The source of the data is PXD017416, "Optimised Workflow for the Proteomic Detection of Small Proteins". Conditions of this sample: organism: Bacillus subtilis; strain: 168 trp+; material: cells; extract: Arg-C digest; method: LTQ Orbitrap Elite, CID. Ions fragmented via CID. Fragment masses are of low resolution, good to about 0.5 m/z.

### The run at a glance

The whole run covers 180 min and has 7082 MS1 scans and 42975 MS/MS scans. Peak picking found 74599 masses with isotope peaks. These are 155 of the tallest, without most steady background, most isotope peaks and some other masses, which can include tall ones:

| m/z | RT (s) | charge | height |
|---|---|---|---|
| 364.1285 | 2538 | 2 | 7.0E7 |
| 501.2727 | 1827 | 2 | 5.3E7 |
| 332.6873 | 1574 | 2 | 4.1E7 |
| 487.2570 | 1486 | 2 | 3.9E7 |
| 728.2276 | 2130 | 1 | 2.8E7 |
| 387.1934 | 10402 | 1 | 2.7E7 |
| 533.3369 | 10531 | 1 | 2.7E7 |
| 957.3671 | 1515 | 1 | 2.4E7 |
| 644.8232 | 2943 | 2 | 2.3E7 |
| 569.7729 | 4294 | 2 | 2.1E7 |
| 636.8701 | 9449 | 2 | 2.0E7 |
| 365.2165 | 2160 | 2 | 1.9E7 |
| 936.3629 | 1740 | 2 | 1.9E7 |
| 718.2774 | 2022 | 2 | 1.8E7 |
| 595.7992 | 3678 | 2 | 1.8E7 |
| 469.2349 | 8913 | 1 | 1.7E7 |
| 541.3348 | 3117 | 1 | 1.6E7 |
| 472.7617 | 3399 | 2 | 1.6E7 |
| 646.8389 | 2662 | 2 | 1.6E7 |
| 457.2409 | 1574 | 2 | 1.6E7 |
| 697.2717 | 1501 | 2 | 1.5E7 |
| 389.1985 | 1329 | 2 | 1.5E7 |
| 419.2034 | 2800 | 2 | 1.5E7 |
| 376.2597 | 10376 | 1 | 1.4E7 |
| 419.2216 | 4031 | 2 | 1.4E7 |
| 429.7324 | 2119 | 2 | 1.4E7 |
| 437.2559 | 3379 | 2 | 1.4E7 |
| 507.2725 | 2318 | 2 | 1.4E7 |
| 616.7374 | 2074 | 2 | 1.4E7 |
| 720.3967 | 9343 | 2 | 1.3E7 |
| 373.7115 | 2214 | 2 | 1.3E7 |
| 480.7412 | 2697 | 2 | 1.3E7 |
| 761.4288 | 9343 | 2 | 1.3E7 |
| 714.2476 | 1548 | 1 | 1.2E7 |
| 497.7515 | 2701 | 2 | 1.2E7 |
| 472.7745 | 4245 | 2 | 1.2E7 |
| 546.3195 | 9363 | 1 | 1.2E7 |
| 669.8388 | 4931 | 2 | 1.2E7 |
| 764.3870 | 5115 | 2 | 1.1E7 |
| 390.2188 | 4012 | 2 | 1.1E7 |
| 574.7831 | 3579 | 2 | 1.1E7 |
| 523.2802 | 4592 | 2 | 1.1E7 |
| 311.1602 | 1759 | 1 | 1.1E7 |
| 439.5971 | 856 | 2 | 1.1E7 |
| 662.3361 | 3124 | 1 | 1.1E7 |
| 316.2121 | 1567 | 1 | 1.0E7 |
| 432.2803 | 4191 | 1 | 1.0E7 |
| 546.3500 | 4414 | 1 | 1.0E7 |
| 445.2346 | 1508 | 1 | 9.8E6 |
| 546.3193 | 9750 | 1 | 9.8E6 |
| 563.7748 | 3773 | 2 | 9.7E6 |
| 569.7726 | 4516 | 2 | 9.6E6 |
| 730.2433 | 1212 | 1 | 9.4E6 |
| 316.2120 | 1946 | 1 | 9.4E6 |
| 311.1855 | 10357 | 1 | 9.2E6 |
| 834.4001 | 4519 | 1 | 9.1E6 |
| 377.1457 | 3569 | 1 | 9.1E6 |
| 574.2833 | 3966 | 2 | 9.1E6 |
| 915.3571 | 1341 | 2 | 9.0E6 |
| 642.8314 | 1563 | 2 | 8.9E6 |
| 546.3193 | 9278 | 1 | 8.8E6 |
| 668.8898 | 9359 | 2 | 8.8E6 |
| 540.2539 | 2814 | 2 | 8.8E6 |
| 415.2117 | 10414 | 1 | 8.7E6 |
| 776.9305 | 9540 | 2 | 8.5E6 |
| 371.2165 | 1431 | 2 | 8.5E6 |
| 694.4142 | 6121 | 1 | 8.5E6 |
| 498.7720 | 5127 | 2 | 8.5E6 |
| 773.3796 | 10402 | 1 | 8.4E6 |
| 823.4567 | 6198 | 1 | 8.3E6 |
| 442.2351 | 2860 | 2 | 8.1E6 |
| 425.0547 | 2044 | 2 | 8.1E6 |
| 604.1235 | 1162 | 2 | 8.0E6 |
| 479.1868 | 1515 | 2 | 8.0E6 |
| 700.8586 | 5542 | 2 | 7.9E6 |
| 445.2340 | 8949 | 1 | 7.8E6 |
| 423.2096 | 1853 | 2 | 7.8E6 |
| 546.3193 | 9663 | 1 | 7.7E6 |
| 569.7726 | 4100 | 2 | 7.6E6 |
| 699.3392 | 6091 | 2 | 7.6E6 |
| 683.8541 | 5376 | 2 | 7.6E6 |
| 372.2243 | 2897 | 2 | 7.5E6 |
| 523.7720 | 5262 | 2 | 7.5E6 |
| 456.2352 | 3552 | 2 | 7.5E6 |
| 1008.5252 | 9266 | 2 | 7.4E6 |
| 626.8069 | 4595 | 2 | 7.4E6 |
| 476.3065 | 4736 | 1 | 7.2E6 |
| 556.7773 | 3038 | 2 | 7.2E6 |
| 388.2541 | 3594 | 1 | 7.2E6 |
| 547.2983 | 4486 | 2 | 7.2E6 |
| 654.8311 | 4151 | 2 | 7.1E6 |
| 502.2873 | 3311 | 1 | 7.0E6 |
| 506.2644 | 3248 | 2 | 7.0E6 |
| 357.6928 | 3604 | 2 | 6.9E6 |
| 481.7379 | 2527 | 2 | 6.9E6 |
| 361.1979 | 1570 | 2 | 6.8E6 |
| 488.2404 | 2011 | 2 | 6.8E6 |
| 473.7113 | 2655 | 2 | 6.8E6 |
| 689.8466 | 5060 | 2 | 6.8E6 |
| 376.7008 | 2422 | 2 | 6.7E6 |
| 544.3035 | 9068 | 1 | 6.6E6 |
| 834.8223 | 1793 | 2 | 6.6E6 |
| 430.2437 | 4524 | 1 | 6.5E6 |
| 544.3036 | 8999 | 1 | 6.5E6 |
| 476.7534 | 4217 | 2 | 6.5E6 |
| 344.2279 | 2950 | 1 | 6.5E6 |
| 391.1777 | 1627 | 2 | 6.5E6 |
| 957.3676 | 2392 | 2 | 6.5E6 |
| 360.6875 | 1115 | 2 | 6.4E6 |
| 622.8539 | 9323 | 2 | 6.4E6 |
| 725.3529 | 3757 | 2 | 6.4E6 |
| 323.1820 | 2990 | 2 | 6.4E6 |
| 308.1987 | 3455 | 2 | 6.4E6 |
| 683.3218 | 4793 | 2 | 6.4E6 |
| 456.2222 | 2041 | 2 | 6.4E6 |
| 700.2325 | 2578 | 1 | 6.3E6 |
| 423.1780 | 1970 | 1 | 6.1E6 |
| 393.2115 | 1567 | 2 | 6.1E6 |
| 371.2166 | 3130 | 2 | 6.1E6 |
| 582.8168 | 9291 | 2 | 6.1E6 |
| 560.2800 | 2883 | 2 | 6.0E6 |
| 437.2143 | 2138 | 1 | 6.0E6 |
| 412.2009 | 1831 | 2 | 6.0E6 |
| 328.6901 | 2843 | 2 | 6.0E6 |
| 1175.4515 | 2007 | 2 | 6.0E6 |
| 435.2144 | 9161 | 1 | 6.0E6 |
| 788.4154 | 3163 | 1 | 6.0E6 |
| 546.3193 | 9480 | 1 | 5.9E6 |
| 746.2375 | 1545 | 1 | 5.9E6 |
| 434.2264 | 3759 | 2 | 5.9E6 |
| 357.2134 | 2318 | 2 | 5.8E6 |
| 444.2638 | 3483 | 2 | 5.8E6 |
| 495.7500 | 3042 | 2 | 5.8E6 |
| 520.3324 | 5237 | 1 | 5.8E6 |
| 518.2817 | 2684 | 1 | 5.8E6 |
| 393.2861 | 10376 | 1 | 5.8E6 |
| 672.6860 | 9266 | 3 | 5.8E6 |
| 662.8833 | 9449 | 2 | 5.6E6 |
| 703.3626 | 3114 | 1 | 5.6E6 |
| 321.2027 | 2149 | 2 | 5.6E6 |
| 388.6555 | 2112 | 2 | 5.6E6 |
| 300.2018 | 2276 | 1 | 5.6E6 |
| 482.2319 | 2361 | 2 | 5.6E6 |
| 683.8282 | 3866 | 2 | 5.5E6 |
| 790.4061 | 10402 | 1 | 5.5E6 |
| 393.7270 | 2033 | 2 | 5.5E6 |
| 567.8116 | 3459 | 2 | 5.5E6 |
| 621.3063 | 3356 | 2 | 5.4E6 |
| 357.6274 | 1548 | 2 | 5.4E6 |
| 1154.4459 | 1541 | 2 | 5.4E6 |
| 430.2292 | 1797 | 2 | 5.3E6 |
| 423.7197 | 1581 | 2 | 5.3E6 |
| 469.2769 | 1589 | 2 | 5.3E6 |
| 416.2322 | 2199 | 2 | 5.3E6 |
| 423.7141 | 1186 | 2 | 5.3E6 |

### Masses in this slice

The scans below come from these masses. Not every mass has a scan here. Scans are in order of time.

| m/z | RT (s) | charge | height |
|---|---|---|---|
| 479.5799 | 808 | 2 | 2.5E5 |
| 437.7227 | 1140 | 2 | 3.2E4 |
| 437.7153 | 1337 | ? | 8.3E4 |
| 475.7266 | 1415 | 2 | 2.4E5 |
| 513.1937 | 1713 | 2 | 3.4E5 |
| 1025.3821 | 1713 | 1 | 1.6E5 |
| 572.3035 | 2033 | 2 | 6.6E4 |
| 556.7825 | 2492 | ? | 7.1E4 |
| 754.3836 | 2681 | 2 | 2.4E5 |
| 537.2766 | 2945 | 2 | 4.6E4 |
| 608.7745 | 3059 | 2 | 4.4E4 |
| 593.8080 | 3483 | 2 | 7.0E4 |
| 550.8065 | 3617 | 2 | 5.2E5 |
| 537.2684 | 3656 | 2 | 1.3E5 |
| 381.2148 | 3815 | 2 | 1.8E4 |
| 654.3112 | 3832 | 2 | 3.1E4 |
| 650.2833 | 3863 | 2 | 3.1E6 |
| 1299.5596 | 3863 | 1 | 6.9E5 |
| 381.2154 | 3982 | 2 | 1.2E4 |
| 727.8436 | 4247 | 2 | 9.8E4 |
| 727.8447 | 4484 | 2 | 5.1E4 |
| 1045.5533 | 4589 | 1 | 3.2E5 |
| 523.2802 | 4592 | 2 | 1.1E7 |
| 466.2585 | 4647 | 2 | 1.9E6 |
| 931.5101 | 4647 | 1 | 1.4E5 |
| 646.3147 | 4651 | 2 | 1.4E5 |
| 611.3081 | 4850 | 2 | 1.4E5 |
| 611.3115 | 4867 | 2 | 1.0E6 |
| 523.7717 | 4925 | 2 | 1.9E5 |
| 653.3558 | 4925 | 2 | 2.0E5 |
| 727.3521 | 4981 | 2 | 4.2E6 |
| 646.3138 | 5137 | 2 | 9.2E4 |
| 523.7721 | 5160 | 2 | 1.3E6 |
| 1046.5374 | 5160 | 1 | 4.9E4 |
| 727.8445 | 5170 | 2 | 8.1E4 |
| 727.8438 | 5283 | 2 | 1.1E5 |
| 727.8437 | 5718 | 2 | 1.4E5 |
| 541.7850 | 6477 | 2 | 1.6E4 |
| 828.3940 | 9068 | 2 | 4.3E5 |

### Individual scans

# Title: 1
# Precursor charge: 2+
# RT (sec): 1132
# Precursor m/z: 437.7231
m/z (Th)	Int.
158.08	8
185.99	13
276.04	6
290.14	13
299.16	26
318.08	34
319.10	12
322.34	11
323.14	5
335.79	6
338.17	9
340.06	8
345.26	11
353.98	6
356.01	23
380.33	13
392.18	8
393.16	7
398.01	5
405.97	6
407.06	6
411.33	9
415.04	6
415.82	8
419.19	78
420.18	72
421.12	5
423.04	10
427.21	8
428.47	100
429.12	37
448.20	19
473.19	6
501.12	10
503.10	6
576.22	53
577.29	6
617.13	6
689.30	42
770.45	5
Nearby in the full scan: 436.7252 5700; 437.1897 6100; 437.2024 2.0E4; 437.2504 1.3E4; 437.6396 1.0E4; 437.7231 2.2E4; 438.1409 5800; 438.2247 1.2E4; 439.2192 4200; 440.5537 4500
Top hit: NALQESGR
Confidence: 99%
Explained peaks:
mz,ion
185.99,b2
299.16,b3
319.10,y3
345.26,y6(2+)
427.21,b4
428.47,parent-H2O(2+)
448.20,y4
576.22,y5
577.29,y5+i
689.30,y6

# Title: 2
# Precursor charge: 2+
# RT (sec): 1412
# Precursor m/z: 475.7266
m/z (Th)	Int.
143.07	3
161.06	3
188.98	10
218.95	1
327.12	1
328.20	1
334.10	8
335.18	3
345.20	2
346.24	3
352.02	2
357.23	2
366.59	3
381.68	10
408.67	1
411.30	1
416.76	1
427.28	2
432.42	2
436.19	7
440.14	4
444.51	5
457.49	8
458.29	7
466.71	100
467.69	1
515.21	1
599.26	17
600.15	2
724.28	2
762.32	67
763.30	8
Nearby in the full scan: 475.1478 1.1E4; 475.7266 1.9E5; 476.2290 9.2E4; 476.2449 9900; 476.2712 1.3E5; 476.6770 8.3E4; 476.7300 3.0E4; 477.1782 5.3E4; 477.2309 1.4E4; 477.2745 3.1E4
Top hit: STYYTSTK
Confidence: 99%
Explained peaks:
mz,ion
161.06,a2
188.98,b2
334.10,b3-H2O
335.18,y3
381.68,y6(2+)
432.42,y7(2+)
436.19,y4
466.71,parent-H2O(2+)
515.21,b4
599.26,y5
600.15,y5+i
762.32,y6
763.30,y6+i

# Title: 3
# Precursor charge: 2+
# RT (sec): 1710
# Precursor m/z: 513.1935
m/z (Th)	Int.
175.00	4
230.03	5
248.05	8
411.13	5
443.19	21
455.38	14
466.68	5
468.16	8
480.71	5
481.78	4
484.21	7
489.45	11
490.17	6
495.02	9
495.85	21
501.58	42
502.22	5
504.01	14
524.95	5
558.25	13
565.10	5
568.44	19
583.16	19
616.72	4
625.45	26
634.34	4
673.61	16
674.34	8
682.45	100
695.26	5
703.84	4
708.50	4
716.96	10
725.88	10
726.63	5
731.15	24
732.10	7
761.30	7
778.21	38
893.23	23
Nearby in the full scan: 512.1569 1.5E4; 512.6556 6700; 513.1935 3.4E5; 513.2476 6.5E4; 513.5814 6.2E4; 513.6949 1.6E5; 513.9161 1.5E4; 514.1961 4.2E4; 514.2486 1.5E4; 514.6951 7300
Top hit: NNDVDGYDN
Confidence: 99%
Explained peaks:
mz,ion
230.03,y2-H2O
248.05,y2
411.13,y3
443.19,b4
468.16,y4
504.01,parent-H2O(2+)
558.25,b5
565.10,y5-H2O
583.16,y5
682.45,y6
761.30,b7-NH3
778.21,b7
893.23,b8

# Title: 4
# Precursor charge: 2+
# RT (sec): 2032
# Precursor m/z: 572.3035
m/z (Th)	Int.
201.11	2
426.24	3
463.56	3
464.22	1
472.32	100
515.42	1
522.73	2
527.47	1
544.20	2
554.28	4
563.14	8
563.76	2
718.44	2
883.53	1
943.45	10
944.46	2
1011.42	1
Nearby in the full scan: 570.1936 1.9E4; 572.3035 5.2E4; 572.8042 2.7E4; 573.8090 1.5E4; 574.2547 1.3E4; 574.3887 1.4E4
Top hit: VTPGATDIQKN
Confidence: 99%
Explained peaks:
mz,ion
201.11,b2
426.24,b5
472.32,y9(2+)
563.14,parent-H2O(2+)
883.53,b9
943.45,y9
944.46,y9+i

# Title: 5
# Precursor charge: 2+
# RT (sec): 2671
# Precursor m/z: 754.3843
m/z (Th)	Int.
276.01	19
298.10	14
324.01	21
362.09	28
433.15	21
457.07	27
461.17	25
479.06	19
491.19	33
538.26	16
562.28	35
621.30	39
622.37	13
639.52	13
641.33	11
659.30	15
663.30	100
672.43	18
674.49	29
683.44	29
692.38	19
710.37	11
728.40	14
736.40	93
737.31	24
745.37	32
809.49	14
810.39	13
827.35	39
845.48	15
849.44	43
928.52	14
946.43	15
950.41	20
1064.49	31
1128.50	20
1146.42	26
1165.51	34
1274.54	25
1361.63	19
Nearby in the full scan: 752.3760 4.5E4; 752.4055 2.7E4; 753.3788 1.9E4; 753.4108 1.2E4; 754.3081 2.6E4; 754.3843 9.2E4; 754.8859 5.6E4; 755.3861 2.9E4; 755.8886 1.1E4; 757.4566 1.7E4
Top hit: AASLTNTSVTAEKSQ
Confidence: 99%
Explained peaks:
mz,ion
362.09,y3
491.19,y4
562.28,y5
641.33,b7-H2O
659.30,b7
663.30,y6
674.49,y13-H2O(2+)
683.44,y13(2+)
728.40,b8-H2O
745.37,parent-H2O(2+)
827.35,b9-H2O
845.48,b9
849.44,y8
928.52,b10-H2O
946.43,b10
950.41,y9
1064.49,y10
1128.50,b12-H2O
1146.42,b12
1165.51,y11
1274.54,b13
1361.63,b14

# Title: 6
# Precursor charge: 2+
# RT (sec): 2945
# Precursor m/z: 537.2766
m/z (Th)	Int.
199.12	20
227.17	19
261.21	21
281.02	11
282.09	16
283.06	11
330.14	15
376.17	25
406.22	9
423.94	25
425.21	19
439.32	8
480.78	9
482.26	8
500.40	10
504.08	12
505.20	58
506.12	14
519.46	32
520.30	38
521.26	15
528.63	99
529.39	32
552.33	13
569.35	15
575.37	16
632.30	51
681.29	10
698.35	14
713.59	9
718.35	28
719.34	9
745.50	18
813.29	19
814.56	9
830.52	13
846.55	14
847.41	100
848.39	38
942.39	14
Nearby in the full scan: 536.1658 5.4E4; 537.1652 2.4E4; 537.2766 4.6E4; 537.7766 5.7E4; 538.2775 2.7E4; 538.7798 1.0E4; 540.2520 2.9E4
Top hit: LLENVEN[+0.9840]NK
Confidence: 95%
Explained peaks:
mz,ion
199.12,a2
227.17,b2
261.21,y2
376.17,y3
480.78,y8(2+)
505.20,y4
506.12,y4+i
528.63,parent-H2O(2+)
552.33,b5-NH3
569.35,b5
681.29,b6-NH3
698.35,b6
718.35,y6
719.34,y6+i
813.29,b7
847.41,y7
848.39,y7+i

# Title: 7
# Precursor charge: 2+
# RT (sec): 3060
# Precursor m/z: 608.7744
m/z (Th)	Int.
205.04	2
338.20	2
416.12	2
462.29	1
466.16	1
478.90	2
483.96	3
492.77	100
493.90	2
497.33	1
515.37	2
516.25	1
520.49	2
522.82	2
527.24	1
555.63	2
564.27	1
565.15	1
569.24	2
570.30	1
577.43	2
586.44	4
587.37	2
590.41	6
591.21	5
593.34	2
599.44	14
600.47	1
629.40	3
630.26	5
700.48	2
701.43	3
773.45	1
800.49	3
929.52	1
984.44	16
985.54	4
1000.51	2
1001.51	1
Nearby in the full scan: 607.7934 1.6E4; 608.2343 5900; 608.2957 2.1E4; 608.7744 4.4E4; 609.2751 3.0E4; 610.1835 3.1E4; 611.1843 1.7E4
Top hit: TMPNSYGAYGR
Confidence: 99%
Explained peaks:
mz,ion
492.77,y9(2+)
599.44,parent-H2O(2+)
984.44,y9

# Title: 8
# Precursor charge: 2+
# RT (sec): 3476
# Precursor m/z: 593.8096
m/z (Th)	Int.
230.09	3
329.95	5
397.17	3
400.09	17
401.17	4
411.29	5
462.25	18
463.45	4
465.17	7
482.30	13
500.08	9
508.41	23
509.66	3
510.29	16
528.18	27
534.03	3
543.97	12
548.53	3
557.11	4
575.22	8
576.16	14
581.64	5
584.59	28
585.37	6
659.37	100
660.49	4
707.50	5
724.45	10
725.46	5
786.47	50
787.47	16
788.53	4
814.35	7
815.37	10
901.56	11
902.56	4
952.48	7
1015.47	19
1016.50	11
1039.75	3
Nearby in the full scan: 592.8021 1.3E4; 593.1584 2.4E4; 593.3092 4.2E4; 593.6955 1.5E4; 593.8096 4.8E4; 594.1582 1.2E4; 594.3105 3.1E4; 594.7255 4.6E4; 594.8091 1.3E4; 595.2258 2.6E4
Top hit: VANDPNIDLSK with an M+1 precursor
Confidence: 99%
Explained peaks:
mz,ion
400.09,b4
401.17,b4+i
462.25,y4
508.41,y9(2+)
543.97,y10(2+)
575.22,y5
584.59,parent-H2O(2+)
707.50,b7-NH3
724.45,b7
725.46,b7+i
786.47,y7
787.47,y7+i
901.56,y8
902.56,y8+i
952.48,b9
1015.47,y9
1016.50,y9+i
1039.75,b10

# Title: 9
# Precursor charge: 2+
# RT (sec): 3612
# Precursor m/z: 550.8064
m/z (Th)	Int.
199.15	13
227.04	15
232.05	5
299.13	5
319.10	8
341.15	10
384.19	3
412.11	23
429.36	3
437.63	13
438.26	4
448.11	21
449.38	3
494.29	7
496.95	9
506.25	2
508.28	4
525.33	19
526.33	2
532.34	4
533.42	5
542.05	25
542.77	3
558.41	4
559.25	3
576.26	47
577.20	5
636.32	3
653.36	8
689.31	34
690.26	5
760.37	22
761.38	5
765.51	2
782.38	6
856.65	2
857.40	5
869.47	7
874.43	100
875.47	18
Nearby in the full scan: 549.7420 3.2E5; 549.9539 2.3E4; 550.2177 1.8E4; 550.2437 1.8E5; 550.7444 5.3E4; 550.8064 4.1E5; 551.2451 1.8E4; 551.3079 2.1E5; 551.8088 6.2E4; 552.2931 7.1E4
Compared with scan 1, this peptide measures about 226.17 Da heavier. Recurring here: that scan's y3, y4, y5 and y6. Moved by the same mass: scan 1's b2 to 412.11 (b4 here), b3 to 525.33 (b5 here), b4 to 653.36 (b6 here).
Top hit: IINALQESGR
Confidence: 99%
Explained peaks:
mz,ion
199.15,a2
227.04,b2
232.05,y2
319.10,y3
341.15,b3
384.19,a4
412.11,b4
437.63,y8(2+)
448.11,y4
494.29,y9(2+)
508.28,b5-NH3
525.33,b5
526.33,b5+i
542.05,parent-H2O(2+)
576.26,y5
577.20,y5+i
636.32,b6-NH3
653.36,b6
689.31,y6
690.26,y6+i
760.37,y7
761.38,y7+i
765.51,b7-NH3
782.38,b7
857.40,y8-NH3
869.47,b8
874.43,y8
875.47,y8+i

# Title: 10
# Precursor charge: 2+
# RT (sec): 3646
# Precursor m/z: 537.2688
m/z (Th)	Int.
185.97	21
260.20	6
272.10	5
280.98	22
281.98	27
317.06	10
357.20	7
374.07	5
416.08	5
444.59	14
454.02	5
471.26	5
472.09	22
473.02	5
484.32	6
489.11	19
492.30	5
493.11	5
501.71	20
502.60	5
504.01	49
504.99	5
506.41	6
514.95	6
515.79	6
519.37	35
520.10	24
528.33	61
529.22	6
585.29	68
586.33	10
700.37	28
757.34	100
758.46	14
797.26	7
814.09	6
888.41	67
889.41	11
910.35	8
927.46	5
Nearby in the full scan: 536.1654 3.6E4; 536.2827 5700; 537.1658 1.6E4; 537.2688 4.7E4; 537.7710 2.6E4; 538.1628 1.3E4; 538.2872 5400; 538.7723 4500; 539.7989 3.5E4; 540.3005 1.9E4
Top hit: ANMGDPEVLK
Confidence: 99%
Explained peaks:
mz,ion
185.97,b2
260.20,y2
317.06,b3
357.20,b4-NH3
374.07,b4
444.59,y8(2+)
471.26,y4-NH3
472.09,b5-NH3
473.02,b5-NH3+i
489.11,b5
501.71,y9(2+)
528.33,parent-H2O(2+)
585.29,y5
586.33,y5+i
700.37,y6
757.34,y7
758.46,y7+i
797.26,b8-NH3
888.41,y8
889.41,y8+i
910.35,b9-NH3
927.46,b9

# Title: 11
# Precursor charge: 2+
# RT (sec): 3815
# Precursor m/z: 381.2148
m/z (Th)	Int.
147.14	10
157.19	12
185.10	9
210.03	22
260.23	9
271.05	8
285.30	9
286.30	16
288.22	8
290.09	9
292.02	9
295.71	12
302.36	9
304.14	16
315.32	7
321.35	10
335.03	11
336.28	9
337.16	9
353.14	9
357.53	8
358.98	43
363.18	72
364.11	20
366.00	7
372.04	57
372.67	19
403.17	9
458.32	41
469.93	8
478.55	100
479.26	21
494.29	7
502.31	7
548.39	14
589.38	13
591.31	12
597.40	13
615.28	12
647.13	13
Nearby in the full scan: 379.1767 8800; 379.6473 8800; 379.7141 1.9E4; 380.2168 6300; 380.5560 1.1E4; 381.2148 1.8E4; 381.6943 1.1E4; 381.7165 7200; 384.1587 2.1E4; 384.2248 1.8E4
Top hit: DGMVVIK
Confidence: 85%
Explained peaks:
mz,ion
147.14,y1
260.23,y2
304.14,b3
372.04,parent-H2O(2+)
403.17,b4
458.32,y4
502.31,b5
589.38,y5
597.40,b6-H2O
615.28,b6

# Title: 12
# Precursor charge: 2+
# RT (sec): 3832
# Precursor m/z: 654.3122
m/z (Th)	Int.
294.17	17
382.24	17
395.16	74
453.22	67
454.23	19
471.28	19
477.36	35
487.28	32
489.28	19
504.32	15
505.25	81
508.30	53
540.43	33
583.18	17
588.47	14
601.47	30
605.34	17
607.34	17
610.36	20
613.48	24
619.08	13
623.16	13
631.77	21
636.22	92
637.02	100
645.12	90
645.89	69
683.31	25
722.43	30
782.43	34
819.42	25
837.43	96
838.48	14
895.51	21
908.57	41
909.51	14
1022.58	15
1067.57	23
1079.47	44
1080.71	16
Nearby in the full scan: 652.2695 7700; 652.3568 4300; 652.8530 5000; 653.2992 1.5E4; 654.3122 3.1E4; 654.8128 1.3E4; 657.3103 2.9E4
Top hit: EVGNADDVLTM[+15.9949]K
Confidence: 99%
Explained peaks:
mz,ion
294.17,y2
382.24,b4-H2O
395.16,y3
453.22,b5-H2O
471.28,b5
508.30,y4
540.43,y10(2+)
607.34,y5
645.12,parent-H2O(2+)
683.31,b7-H2O
722.43,y6
819.42,y7-H2O
837.43,y7
838.48,y7+i
895.51,b9-H2O
908.57,y8
909.51,y8+i
1022.58,y9
1079.47,y10

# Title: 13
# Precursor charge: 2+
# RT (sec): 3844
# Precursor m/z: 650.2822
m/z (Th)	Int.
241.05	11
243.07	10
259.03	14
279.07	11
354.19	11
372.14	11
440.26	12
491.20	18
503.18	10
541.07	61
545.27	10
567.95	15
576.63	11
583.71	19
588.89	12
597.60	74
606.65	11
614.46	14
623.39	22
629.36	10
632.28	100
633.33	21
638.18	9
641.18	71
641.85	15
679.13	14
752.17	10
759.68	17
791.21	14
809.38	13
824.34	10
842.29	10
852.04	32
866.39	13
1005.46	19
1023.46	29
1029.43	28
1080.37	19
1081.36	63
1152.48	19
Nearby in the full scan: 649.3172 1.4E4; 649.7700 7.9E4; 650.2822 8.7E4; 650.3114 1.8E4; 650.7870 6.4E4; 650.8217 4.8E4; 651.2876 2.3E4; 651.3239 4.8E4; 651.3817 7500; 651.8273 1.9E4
Top hit: EAQESTYTLEE
Confidence: 99%
Explained peaks:
mz,ion
259.03,y2-H2O
372.14,y3-H2O
440.26,b4-H2O
491.20,y4
545.27,b5
629.36,b6-NH3
641.18,parent-H2O(2+)
791.21,b7-H2O
809.38,b7
824.34,y7-H2O
842.29,y7
1005.46,b9-H2O
1023.46,b9
1152.48,b10

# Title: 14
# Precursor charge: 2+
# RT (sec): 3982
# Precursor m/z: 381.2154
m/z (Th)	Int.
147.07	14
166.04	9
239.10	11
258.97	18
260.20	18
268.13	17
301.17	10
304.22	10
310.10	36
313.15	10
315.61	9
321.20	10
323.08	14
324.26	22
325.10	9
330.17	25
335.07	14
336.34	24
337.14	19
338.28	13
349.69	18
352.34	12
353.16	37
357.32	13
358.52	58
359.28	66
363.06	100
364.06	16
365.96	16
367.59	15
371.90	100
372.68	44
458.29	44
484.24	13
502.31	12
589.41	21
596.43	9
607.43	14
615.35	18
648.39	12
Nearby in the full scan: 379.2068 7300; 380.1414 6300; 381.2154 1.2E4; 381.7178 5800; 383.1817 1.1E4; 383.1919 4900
Same precursor as scan 11, but 3 min later. Shared peaks include that scan's b3, b5, b6, y1, y2, y4 and y5.
Top hit: DGMVVIK
Confidence: 99%
Explained peaks:
mz,ion
147.07,y1
260.20,y2
304.22,b3
359.28,y3
371.90,parent-H2O(2+)
458.29,y4
484.24,b5-H2O
502.31,b5
589.41,y5
615.35,b6

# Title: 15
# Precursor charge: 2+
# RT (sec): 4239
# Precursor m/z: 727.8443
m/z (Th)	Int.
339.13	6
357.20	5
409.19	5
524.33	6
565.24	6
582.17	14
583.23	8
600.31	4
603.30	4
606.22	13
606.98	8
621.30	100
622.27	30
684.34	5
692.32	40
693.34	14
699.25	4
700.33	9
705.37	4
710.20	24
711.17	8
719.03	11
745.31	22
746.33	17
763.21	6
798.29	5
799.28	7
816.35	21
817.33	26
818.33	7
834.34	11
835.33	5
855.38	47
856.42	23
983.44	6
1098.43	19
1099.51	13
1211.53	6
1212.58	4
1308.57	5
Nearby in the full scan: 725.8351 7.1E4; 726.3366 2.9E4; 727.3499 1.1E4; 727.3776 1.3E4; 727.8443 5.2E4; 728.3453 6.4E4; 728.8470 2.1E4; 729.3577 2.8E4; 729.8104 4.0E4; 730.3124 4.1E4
Top hit: ENLN[+0.9840]QYAPDYVK
Confidence: 95%
Explained peaks:
mz,ion
339.13,b3-H2O
357.20,b3
409.19,y3
524.33,y4
582.17,b5-H2O
600.31,b5
603.30,y5-H2O
606.22,y10(2+)
621.30,y5
622.27,y5+i
692.32,y6
693.34,y6+i
719.03,parent-H2O(2+)
745.31,b6-H2O
763.21,b6
816.35,b7-H2O
817.33,b7-NH3
818.33,b7-NH3+i
834.34,b7
835.33,b7+i
855.38,y7
856.42,y7+i
983.44,y8
1098.43,y9
1099.51,y9+i
1211.53,y10
1212.58,y10+i

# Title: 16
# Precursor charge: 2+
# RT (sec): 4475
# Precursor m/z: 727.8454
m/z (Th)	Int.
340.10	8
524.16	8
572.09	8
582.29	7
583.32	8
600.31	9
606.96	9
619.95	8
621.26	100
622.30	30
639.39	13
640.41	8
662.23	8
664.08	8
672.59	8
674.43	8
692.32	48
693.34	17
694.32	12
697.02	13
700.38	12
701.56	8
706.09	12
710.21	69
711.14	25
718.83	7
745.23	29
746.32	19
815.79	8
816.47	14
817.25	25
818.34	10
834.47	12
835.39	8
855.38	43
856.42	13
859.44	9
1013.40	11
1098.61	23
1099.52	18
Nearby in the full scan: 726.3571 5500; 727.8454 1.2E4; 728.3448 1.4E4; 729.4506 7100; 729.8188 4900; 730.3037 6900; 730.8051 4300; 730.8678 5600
The same precursor as scan 15, but 4 min later. The peaks in common include that scan's b5, b7, y4, y5, y6, y7 and y9.
Top hit: ENLN[+0.9840]QYAPDYVK
Confidence: 60%
Alternatives: ENLNQ[+0.9840]YAPDYVK, probability 15%; EN[+0.9840]LNQYAPDYVK, probability 10%
Explained peaks for the leading candidate:
mz,ion
340.10,b3-NH3
524.16,y4
582.29,b5-H2O
583.32,b5-NH3
600.31,b5
621.26,y5
622.30,y5+i
674.43,y6-H2O
692.32,y6
693.34,y6+i
718.83,parent-H2O(2+)
745.23,b6-H2O
816.47,b7-H2O
817.25,b7-NH3
818.34,b7-NH3+i
834.47,b7
835.39,b7+i
855.38,y7
856.42,y7+i
1098.61,y9
1099.52,y9+i

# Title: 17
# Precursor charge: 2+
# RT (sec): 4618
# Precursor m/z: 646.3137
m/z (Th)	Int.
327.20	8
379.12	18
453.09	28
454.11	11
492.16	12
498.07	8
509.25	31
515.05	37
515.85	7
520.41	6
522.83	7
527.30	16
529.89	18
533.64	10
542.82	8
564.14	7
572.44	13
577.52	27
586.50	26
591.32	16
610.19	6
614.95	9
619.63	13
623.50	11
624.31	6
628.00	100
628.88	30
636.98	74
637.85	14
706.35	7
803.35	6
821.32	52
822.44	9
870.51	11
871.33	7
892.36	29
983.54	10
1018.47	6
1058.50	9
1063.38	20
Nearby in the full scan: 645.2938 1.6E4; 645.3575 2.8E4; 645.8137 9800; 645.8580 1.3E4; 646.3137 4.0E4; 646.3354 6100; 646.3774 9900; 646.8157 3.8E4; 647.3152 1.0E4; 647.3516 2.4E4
Compared with scan 12, this peptide measures about 16.00 Da lighter. Shifted by that mass: scan 12's y3 to 379.12, y4 to 492.16, y5 to 591.32, y6 to 706.35, y7 to 821.32.
Top hit: EVGNADDVLTMK
Confidence: 99%
Explained peaks:
mz,ion
379.12,y3
453.09,b5-H2O
492.16,y4
591.32,y5
636.98,parent-H2O(2+)
706.35,y6
803.35,y7-H2O
821.32,y7
822.44,y7+i
892.36,y8
1063.38,y10

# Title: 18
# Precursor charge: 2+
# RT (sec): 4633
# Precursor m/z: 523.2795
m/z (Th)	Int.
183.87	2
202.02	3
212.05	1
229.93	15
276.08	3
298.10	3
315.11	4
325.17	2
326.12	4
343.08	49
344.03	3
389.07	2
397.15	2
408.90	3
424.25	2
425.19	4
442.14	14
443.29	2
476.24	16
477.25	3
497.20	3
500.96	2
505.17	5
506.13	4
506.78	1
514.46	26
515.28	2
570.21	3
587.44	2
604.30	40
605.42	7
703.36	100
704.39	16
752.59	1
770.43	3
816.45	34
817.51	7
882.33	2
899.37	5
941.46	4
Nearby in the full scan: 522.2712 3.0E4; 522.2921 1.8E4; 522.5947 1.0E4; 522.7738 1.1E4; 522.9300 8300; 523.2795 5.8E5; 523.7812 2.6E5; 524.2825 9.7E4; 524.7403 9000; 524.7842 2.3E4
Top hit: NDIVQSLEK
Confidence: 99%
Explained peaks:
mz,ion
202.02,a2
229.93,b2
276.08,y2
315.11,a3
325.17,b3-H2O
326.12,b3-NH3
343.08,b3
408.90,y7(2+)
425.19,b4-NH3
442.14,b4
443.29,b4+i
476.24,y4
477.25,y4+i
514.46,parent-H2O(2+)
570.21,b5
604.30,y5
605.42,y5+i
703.36,y6
704.39,y6+i
770.43,b7
816.45,y7
817.51,y7+i
882.33,b8-NH3
899.37,b8

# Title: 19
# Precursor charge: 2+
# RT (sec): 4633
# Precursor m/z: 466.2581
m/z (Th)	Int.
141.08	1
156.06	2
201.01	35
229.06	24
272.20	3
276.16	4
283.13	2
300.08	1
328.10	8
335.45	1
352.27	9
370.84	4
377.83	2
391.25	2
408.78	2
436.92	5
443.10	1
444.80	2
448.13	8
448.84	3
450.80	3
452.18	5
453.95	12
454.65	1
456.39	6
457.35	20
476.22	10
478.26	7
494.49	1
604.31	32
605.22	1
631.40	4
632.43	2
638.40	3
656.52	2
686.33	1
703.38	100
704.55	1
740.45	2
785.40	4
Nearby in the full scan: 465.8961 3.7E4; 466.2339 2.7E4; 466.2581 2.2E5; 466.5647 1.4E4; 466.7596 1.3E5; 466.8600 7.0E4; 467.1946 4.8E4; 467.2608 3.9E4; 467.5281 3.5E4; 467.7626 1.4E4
Relative to scan 18, the neutral mass is about 114.04 Da lighter. The peaks in common include scan 18's y2, y4, y5 and y6. Shifted by that mass, divided by the ion's charge: that scan's b3 to 229.06 (b2 here), b4 to 328.10 (b3 here), b5 to 456.39 (b4 here), b8 to 785.40 (b7 here), y7(2+) to 352.27 (y6(2+) here).
Top hit: DIVQSLEK
Confidence: 99%
Explained peaks:
mz,ion
201.01,a2
229.06,b2
276.16,y2
328.10,b3
352.27,y6(2+)
456.39,b4
457.35,parent-H2O(2+)
476.22,y4
604.31,y5
605.22,y5+i
638.40,b6-H2O
703.38,y6
704.55,y6+i
785.40,b7

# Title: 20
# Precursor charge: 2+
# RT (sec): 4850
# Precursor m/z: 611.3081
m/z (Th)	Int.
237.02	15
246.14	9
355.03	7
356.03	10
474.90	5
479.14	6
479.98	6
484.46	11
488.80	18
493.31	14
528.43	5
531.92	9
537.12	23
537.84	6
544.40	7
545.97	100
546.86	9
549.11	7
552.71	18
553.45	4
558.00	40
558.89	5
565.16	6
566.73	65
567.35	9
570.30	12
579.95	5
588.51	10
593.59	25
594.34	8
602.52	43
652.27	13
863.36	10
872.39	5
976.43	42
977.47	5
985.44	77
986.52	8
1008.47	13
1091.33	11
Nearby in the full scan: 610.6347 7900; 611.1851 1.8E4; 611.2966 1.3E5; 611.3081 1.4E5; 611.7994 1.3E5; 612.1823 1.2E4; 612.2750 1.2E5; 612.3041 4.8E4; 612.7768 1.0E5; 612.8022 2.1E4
Top hit: TGYKDSPNLNL
Confidence: 99%
Explained peaks:
mz,ion
246.14,y2
488.80,b9(2+)
545.97,b10(2+)
565.16,b5
570.30,y5
602.52,parent-H2O(2+)
652.27,b6
863.36,b8
976.43,b9
977.47,b9+i

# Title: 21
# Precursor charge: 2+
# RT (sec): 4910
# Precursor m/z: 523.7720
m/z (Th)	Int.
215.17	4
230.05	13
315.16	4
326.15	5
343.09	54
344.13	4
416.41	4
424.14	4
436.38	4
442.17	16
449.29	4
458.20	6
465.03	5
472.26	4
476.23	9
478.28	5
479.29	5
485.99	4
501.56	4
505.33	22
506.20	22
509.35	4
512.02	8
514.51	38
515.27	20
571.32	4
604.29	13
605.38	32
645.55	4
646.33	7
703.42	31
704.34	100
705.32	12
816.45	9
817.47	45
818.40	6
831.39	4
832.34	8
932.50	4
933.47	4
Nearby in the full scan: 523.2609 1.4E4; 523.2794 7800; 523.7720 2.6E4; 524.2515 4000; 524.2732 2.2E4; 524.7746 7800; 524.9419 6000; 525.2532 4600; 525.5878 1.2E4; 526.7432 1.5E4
Compared with scan 18, this peptide measures about 0.99 Da heavier. The peaks in common include that scan's b2, b3, b4 and y4.
Top hit: NDIVQ[+0.9840]SLEK
Confidence: 99%
Explained peaks:
mz,ion
230.05,b2
315.16,a3
326.15,b3-NH3
343.09,b3
424.14,b4-H2O
442.17,b4
458.20,y4-H2O
476.23,y4
514.51,parent-H2O(2+)
571.32,b5
605.38,y5
704.34,y6
705.32,y6+i
817.47,y7
818.40,y7+i
932.50,y8

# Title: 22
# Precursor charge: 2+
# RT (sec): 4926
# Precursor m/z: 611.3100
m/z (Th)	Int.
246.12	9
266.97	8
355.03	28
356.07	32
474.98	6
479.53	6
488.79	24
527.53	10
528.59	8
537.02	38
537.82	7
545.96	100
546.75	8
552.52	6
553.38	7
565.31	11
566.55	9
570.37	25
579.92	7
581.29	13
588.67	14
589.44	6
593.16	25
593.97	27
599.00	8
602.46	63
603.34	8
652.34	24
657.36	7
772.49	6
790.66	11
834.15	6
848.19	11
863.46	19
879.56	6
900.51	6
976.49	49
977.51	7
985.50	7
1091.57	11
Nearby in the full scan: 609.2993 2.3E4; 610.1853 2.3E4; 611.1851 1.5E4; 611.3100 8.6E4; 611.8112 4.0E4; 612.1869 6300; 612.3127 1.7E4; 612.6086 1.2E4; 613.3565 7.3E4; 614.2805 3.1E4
The same precursor as scan 20. Shared peaks include that scan's b5, b6, b8, b9, b9(2+), b10(2+), y2 and y5.
Top hit: TGYKDSPNLNL
Confidence: 99%
Explained peaks:
mz,ion
246.12,y2
488.79,b9(2+)
537.02,b10-H2O(2+)
545.96,b10(2+)
553.38,y5-NH3
565.31,b5
570.37,y5
602.46,parent-H2O(2+)
652.34,b6
657.36,y6
772.49,y7
863.46,b8
900.51,y8
976.49,b9
977.51,b9+i

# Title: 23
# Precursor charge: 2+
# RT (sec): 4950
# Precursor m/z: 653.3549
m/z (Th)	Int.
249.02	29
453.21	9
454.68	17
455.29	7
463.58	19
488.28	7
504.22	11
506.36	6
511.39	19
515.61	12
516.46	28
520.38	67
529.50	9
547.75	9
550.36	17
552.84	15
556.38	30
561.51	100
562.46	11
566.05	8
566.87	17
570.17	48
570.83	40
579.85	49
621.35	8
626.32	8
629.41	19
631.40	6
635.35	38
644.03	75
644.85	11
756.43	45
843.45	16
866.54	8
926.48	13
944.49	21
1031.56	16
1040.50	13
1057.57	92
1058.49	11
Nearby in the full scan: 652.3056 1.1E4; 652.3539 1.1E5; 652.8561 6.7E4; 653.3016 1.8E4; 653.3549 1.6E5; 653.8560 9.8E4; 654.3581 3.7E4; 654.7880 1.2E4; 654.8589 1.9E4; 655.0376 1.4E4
Top hit: RTVGSGVVSTITE
Confidence: 85%
Explained peaks:
mz,ion
249.02,y2
529.50,b11(2+)
550.36,y5
579.85,b12(2+)
629.41,a7
631.40,y6-H2O
644.03,parent-H2O(2+)
756.43,b8
843.45,b9
926.48,b10-H2O
944.49,b10
1040.50,b11-NH3
1057.57,b11
1058.49,b11+i

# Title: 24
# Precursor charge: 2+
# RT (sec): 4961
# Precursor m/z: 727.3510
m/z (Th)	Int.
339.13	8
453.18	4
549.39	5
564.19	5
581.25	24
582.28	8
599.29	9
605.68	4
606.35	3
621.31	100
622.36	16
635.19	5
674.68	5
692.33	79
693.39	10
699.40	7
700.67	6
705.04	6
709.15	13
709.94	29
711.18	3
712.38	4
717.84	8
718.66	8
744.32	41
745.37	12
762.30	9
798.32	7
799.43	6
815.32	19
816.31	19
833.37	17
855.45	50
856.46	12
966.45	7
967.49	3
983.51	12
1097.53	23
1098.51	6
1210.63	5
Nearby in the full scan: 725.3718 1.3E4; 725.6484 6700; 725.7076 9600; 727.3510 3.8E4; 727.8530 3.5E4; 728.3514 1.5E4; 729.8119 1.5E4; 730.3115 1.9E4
Compared with scan 15, this peptide measures about 0.99 Da lighter. Recurring here: scan 15's y5, y6, y7 and y8.
Top hit: ENLNQYAPDYVK
Confidence: 99%
Explained peaks:
mz,ion
339.13,b3-H2O
453.18,b4-H2O
549.39,y9(2+)
581.25,b5-H2O
599.29,b5
621.31,y5
622.36,y5+i
692.33,y6
693.39,y6+i
744.32,b6-H2O
745.37,b6-H2O+i
762.30,b6
815.32,b7-H2O
833.37,b7
855.45,y7
856.46,y7+i
966.45,y8-NH3
967.49,y8-NH3+i
983.51,y8
1097.53,y9
1098.51,y9+i
1210.63,y10

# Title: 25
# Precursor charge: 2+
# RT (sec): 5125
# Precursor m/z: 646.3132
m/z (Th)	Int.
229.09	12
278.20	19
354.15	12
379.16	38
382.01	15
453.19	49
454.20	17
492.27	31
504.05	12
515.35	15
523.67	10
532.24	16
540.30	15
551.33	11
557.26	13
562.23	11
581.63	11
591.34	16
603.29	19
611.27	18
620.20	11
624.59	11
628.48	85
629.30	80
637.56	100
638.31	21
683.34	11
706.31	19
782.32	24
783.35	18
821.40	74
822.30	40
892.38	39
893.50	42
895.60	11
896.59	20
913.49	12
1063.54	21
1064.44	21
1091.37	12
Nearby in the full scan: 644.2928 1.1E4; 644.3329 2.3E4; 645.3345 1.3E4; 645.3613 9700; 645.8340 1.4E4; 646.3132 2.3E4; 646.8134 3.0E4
Same precursor as scan 17, but 8 min later. Recurring here: scan 17's y3, y4, y5, y6, y7, y8 and y10.
Top hit: EVGNADDVLTMK
Confidence: 99%
Explained peaks:
mz,ion
229.09,b2
278.20,y2
354.15,y6(2+)
379.16,y3
453.19,b5-H2O
492.27,y4
532.24,y10(2+)
591.34,y5
637.56,parent-H2O(2+)
683.34,b7-H2O
706.31,y6
782.32,b8-H2O
821.40,y7
822.30,y7+i
892.38,y8
913.49,b9
1063.54,y10

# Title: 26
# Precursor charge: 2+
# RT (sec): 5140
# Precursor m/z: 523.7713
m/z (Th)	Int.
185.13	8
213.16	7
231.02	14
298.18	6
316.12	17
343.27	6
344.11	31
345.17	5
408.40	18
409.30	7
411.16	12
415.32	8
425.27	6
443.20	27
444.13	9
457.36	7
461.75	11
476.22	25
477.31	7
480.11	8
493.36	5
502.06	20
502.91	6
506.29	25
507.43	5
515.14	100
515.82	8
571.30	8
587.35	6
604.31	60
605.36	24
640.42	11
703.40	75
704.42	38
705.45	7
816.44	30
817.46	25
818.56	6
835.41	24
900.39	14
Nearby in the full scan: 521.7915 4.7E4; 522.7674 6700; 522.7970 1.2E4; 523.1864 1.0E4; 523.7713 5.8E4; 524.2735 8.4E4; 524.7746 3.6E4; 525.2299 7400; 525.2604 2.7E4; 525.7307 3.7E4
Relative to scan 18, this peptide measures about 0.98 Da heavier. Shared peaks include scan 18's y4, y5, y6 and y7.
Top hit: N[+0.9840]DIVQSLEK
Confidence: 95%
Explained peaks:
mz,ion
213.16,b2-H2O
231.02,b2
316.12,a3
343.27,y6-H2O(2+)
344.11,b3
425.27,b4-H2O
443.20,b4
444.13,b4+i
457.36,y8-H2O(2+)
476.22,y4
477.31,y4+i
515.14,parent-H2O(2+)
571.30,b5
587.35,y5-NH3
604.31,y5
605.36,y5+i
703.40,y6
704.42,y6+i
816.44,y7
900.39,b8

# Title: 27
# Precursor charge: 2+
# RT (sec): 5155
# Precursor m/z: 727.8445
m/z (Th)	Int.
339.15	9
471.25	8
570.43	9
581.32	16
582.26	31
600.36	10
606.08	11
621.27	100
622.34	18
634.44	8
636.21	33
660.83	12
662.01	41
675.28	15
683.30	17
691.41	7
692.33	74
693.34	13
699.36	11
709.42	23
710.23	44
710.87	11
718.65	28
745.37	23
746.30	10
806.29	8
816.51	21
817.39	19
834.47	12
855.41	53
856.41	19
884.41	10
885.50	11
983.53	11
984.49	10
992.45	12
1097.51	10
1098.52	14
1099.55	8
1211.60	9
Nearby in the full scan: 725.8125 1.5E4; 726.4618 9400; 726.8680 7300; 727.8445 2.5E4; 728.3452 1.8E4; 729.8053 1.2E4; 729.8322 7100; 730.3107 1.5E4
Same precursor as scan 15, but 15 min later. A modification may sit on another residue here, which would move the fragments between the two sites. Recurring here: scan 15's b5, b7, y5, y6, y7, y9 and y10.
Top hit: ENLNQ[+0.9840]YAPDYVK
Confidence: 50%
Alternatives: ENLN[+0.9840]QYAPDYVK, probability 45%
Explained peaks for the leading candidate:
mz,ion
339.15,b3-H2O
471.25,b4
582.26,b5-H2O
600.36,b5
621.27,y5
622.34,y5+i
675.28,y6-NH3
692.33,y6
693.34,y6+i
718.65,parent-H2O(2+)
745.37,b6-H2O
806.29,a7
834.47,b7
855.41,y7
856.41,y7+i
984.49,y8
1098.52,y9
1099.55,y9+i
1211.60,y10

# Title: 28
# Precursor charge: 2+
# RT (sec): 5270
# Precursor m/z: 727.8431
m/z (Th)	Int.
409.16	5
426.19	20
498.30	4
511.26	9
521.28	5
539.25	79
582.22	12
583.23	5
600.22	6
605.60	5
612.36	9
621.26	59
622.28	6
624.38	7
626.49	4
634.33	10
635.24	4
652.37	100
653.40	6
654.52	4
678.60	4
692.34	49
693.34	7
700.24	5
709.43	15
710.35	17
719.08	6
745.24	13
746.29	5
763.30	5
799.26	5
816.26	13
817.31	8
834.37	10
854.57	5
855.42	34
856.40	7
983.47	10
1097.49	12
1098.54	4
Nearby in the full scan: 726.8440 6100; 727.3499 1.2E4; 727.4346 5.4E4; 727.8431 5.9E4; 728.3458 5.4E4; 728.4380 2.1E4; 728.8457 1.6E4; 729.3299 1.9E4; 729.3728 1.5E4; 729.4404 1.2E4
The same precursor as scan 15, but 17 min later. A modification may sit on another residue here, which would move the fragments between the two sites. Recurring here: scan 15's b5, b6, b7, y3, y5, y6, y7 and y8.
Top hit: EN[+0.9840]LNQYAPDYVK
Confidence: 90%
Alternatives: ENLN[+0.9840]QYAPDYVK, probability 10%
Explained peaks for the leading candidate:
mz,ion
409.16,y3
582.22,b5-H2O
600.22,b5
621.26,y5
622.28,y5+i
692.34,y6
693.34,y6+i
745.24,b6-H2O
763.30,b6
816.26,b7-H2O
834.37,b7
855.42,y7
856.40,y7+i
983.47,y8
1097.49,y9
1098.54,y9+i

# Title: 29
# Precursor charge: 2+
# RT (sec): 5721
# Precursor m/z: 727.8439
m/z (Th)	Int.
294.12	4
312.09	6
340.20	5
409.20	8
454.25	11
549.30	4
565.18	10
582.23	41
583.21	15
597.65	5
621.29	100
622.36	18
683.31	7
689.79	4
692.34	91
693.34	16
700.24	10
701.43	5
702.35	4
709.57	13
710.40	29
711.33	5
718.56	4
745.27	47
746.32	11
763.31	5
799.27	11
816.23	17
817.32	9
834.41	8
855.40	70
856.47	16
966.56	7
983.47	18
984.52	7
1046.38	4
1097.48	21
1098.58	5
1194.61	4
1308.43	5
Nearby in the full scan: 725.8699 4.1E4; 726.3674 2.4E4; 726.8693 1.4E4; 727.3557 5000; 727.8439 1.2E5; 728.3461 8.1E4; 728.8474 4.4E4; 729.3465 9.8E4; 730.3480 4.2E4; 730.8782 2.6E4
Same precursor as scan 15, but 25 min later. A modification may sit on another residue here, which would move the fragments between the two sites. Shared peaks include scan 15's b6, b7, y3, y5, y6, y7 and y8.
Top hit: EN[+0.9840]LNQYAPDYVK
Confidence: 90%
Explained peaks:
mz,ion
340.20,b3-H2O
409.20,y3
454.25,b4-H2O
549.30,y9(2+)
582.23,b5-H2O
621.29,y5
622.36,y5+i
692.34,y6
693.34,y6+i
745.27,b6-H2O
763.31,b6
816.23,b7-H2O
834.41,b7
855.40,y7
856.47,y7+i
966.56,y8-NH3
983.47,y8
984.52,y8+i
1046.38,b9
1097.48,y9
1098.58,y9+i
1308.43,b11

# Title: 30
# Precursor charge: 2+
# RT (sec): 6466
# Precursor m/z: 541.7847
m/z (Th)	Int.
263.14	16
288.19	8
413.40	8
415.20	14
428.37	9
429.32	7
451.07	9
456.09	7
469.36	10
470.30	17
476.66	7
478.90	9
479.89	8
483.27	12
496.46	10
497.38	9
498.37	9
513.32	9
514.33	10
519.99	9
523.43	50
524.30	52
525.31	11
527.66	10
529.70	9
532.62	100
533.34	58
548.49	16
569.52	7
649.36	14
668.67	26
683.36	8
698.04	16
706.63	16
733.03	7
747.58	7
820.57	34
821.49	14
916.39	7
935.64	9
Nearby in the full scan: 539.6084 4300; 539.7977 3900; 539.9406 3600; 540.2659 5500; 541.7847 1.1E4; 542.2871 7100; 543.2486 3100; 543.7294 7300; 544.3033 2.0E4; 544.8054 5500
Top hit: FDNGTFIIR
Confidence: 99%
Explained peaks:
mz,ion
263.14,b2
288.19,y2
532.62,parent-H2O(2+)
548.49,y4
649.36,y5
706.63,y6
820.57,y7
821.49,y7+i
935.64,y8

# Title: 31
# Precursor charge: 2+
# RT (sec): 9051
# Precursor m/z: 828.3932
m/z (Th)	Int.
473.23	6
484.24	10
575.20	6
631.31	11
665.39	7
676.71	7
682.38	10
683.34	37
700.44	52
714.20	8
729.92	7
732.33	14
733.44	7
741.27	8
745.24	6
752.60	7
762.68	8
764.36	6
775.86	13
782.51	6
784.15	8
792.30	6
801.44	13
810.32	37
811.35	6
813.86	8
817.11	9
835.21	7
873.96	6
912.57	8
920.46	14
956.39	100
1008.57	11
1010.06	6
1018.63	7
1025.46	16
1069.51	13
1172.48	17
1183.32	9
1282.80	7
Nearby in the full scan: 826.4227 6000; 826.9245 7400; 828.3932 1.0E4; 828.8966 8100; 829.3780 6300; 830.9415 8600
Top hit: TEIENLPDLFQYSS
Confidence: 90%
Explained peaks:
mz,ion
473.23,b4
484.24,y4
631.31,y5
682.38,b6-H2O
683.34,b6-NH3
700.44,b6
912.57,b8
956.39,y8
1008.57,b9-NH3
1025.46,b9
1069.51,y9
1172.48,b10

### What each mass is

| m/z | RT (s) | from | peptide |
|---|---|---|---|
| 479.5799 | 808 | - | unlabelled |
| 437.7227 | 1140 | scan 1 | NALQESGR |
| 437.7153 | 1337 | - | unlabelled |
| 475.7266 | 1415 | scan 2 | STYYTSTK |
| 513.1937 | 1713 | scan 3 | NNDVDGYDN |
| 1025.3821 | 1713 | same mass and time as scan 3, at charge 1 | NNDVDGYDN |
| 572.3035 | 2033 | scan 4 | VTPGATDIQKN |
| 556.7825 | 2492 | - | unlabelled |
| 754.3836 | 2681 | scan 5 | AASLTNTSVTAEKSQ |
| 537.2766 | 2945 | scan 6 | LLENVEN[+0.9840]NK |
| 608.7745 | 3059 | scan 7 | TMPNSYGAYGR |
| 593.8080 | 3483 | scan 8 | VANDPNIDLSK with an M+1 precursor |
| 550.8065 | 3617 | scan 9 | IINALQESGR |
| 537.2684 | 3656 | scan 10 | ANMGDPEVLK |
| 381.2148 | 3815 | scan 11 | DGMVVIK |
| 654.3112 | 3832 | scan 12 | EVGNADDVLTM[+15.9949]K |
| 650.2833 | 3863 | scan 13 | EAQESTYTLEE |
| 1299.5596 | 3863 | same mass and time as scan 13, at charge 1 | EAQESTYTLEE |
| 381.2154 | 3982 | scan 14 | DGMVVIK |
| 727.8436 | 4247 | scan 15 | ENLN[+0.9840]QYAPDYVK |
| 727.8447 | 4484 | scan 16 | ENLN[+0.9840]QYAPDYVK (site uncertain) |
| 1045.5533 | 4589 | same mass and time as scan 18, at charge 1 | NDIVQSLEK |
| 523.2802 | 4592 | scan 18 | NDIVQSLEK |
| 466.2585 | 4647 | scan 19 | DIVQSLEK |
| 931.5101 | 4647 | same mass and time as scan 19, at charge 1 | DIVQSLEK |
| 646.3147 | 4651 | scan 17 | EVGNADDVLTMK |
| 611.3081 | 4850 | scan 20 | TGYKDSPNLNL |
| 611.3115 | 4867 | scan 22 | TGYKDSPNLNL |
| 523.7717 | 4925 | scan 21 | NDIVQ[+0.9840]SLEK |
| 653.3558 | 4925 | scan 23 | RTVGSGVVSTITE |
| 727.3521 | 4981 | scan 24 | ENLNQYAPDYVK |
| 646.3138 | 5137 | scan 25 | EVGNADDVLTMK |
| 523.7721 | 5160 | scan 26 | N[+0.9840]DIVQSLEK |
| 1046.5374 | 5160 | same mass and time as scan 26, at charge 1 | N[+0.9840]DIVQSLEK |
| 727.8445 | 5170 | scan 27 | ENLNQ[+0.9840]YAPDYVK (site uncertain) |
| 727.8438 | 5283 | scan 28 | EN[+0.9840]LNQYAPDYVK (site uncertain) |
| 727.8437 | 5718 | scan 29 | EN[+0.9840]LNQYAPDYVK |
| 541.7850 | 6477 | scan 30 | FDNGTFIIR |
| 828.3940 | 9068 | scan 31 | TEIENLPDLFQYSS |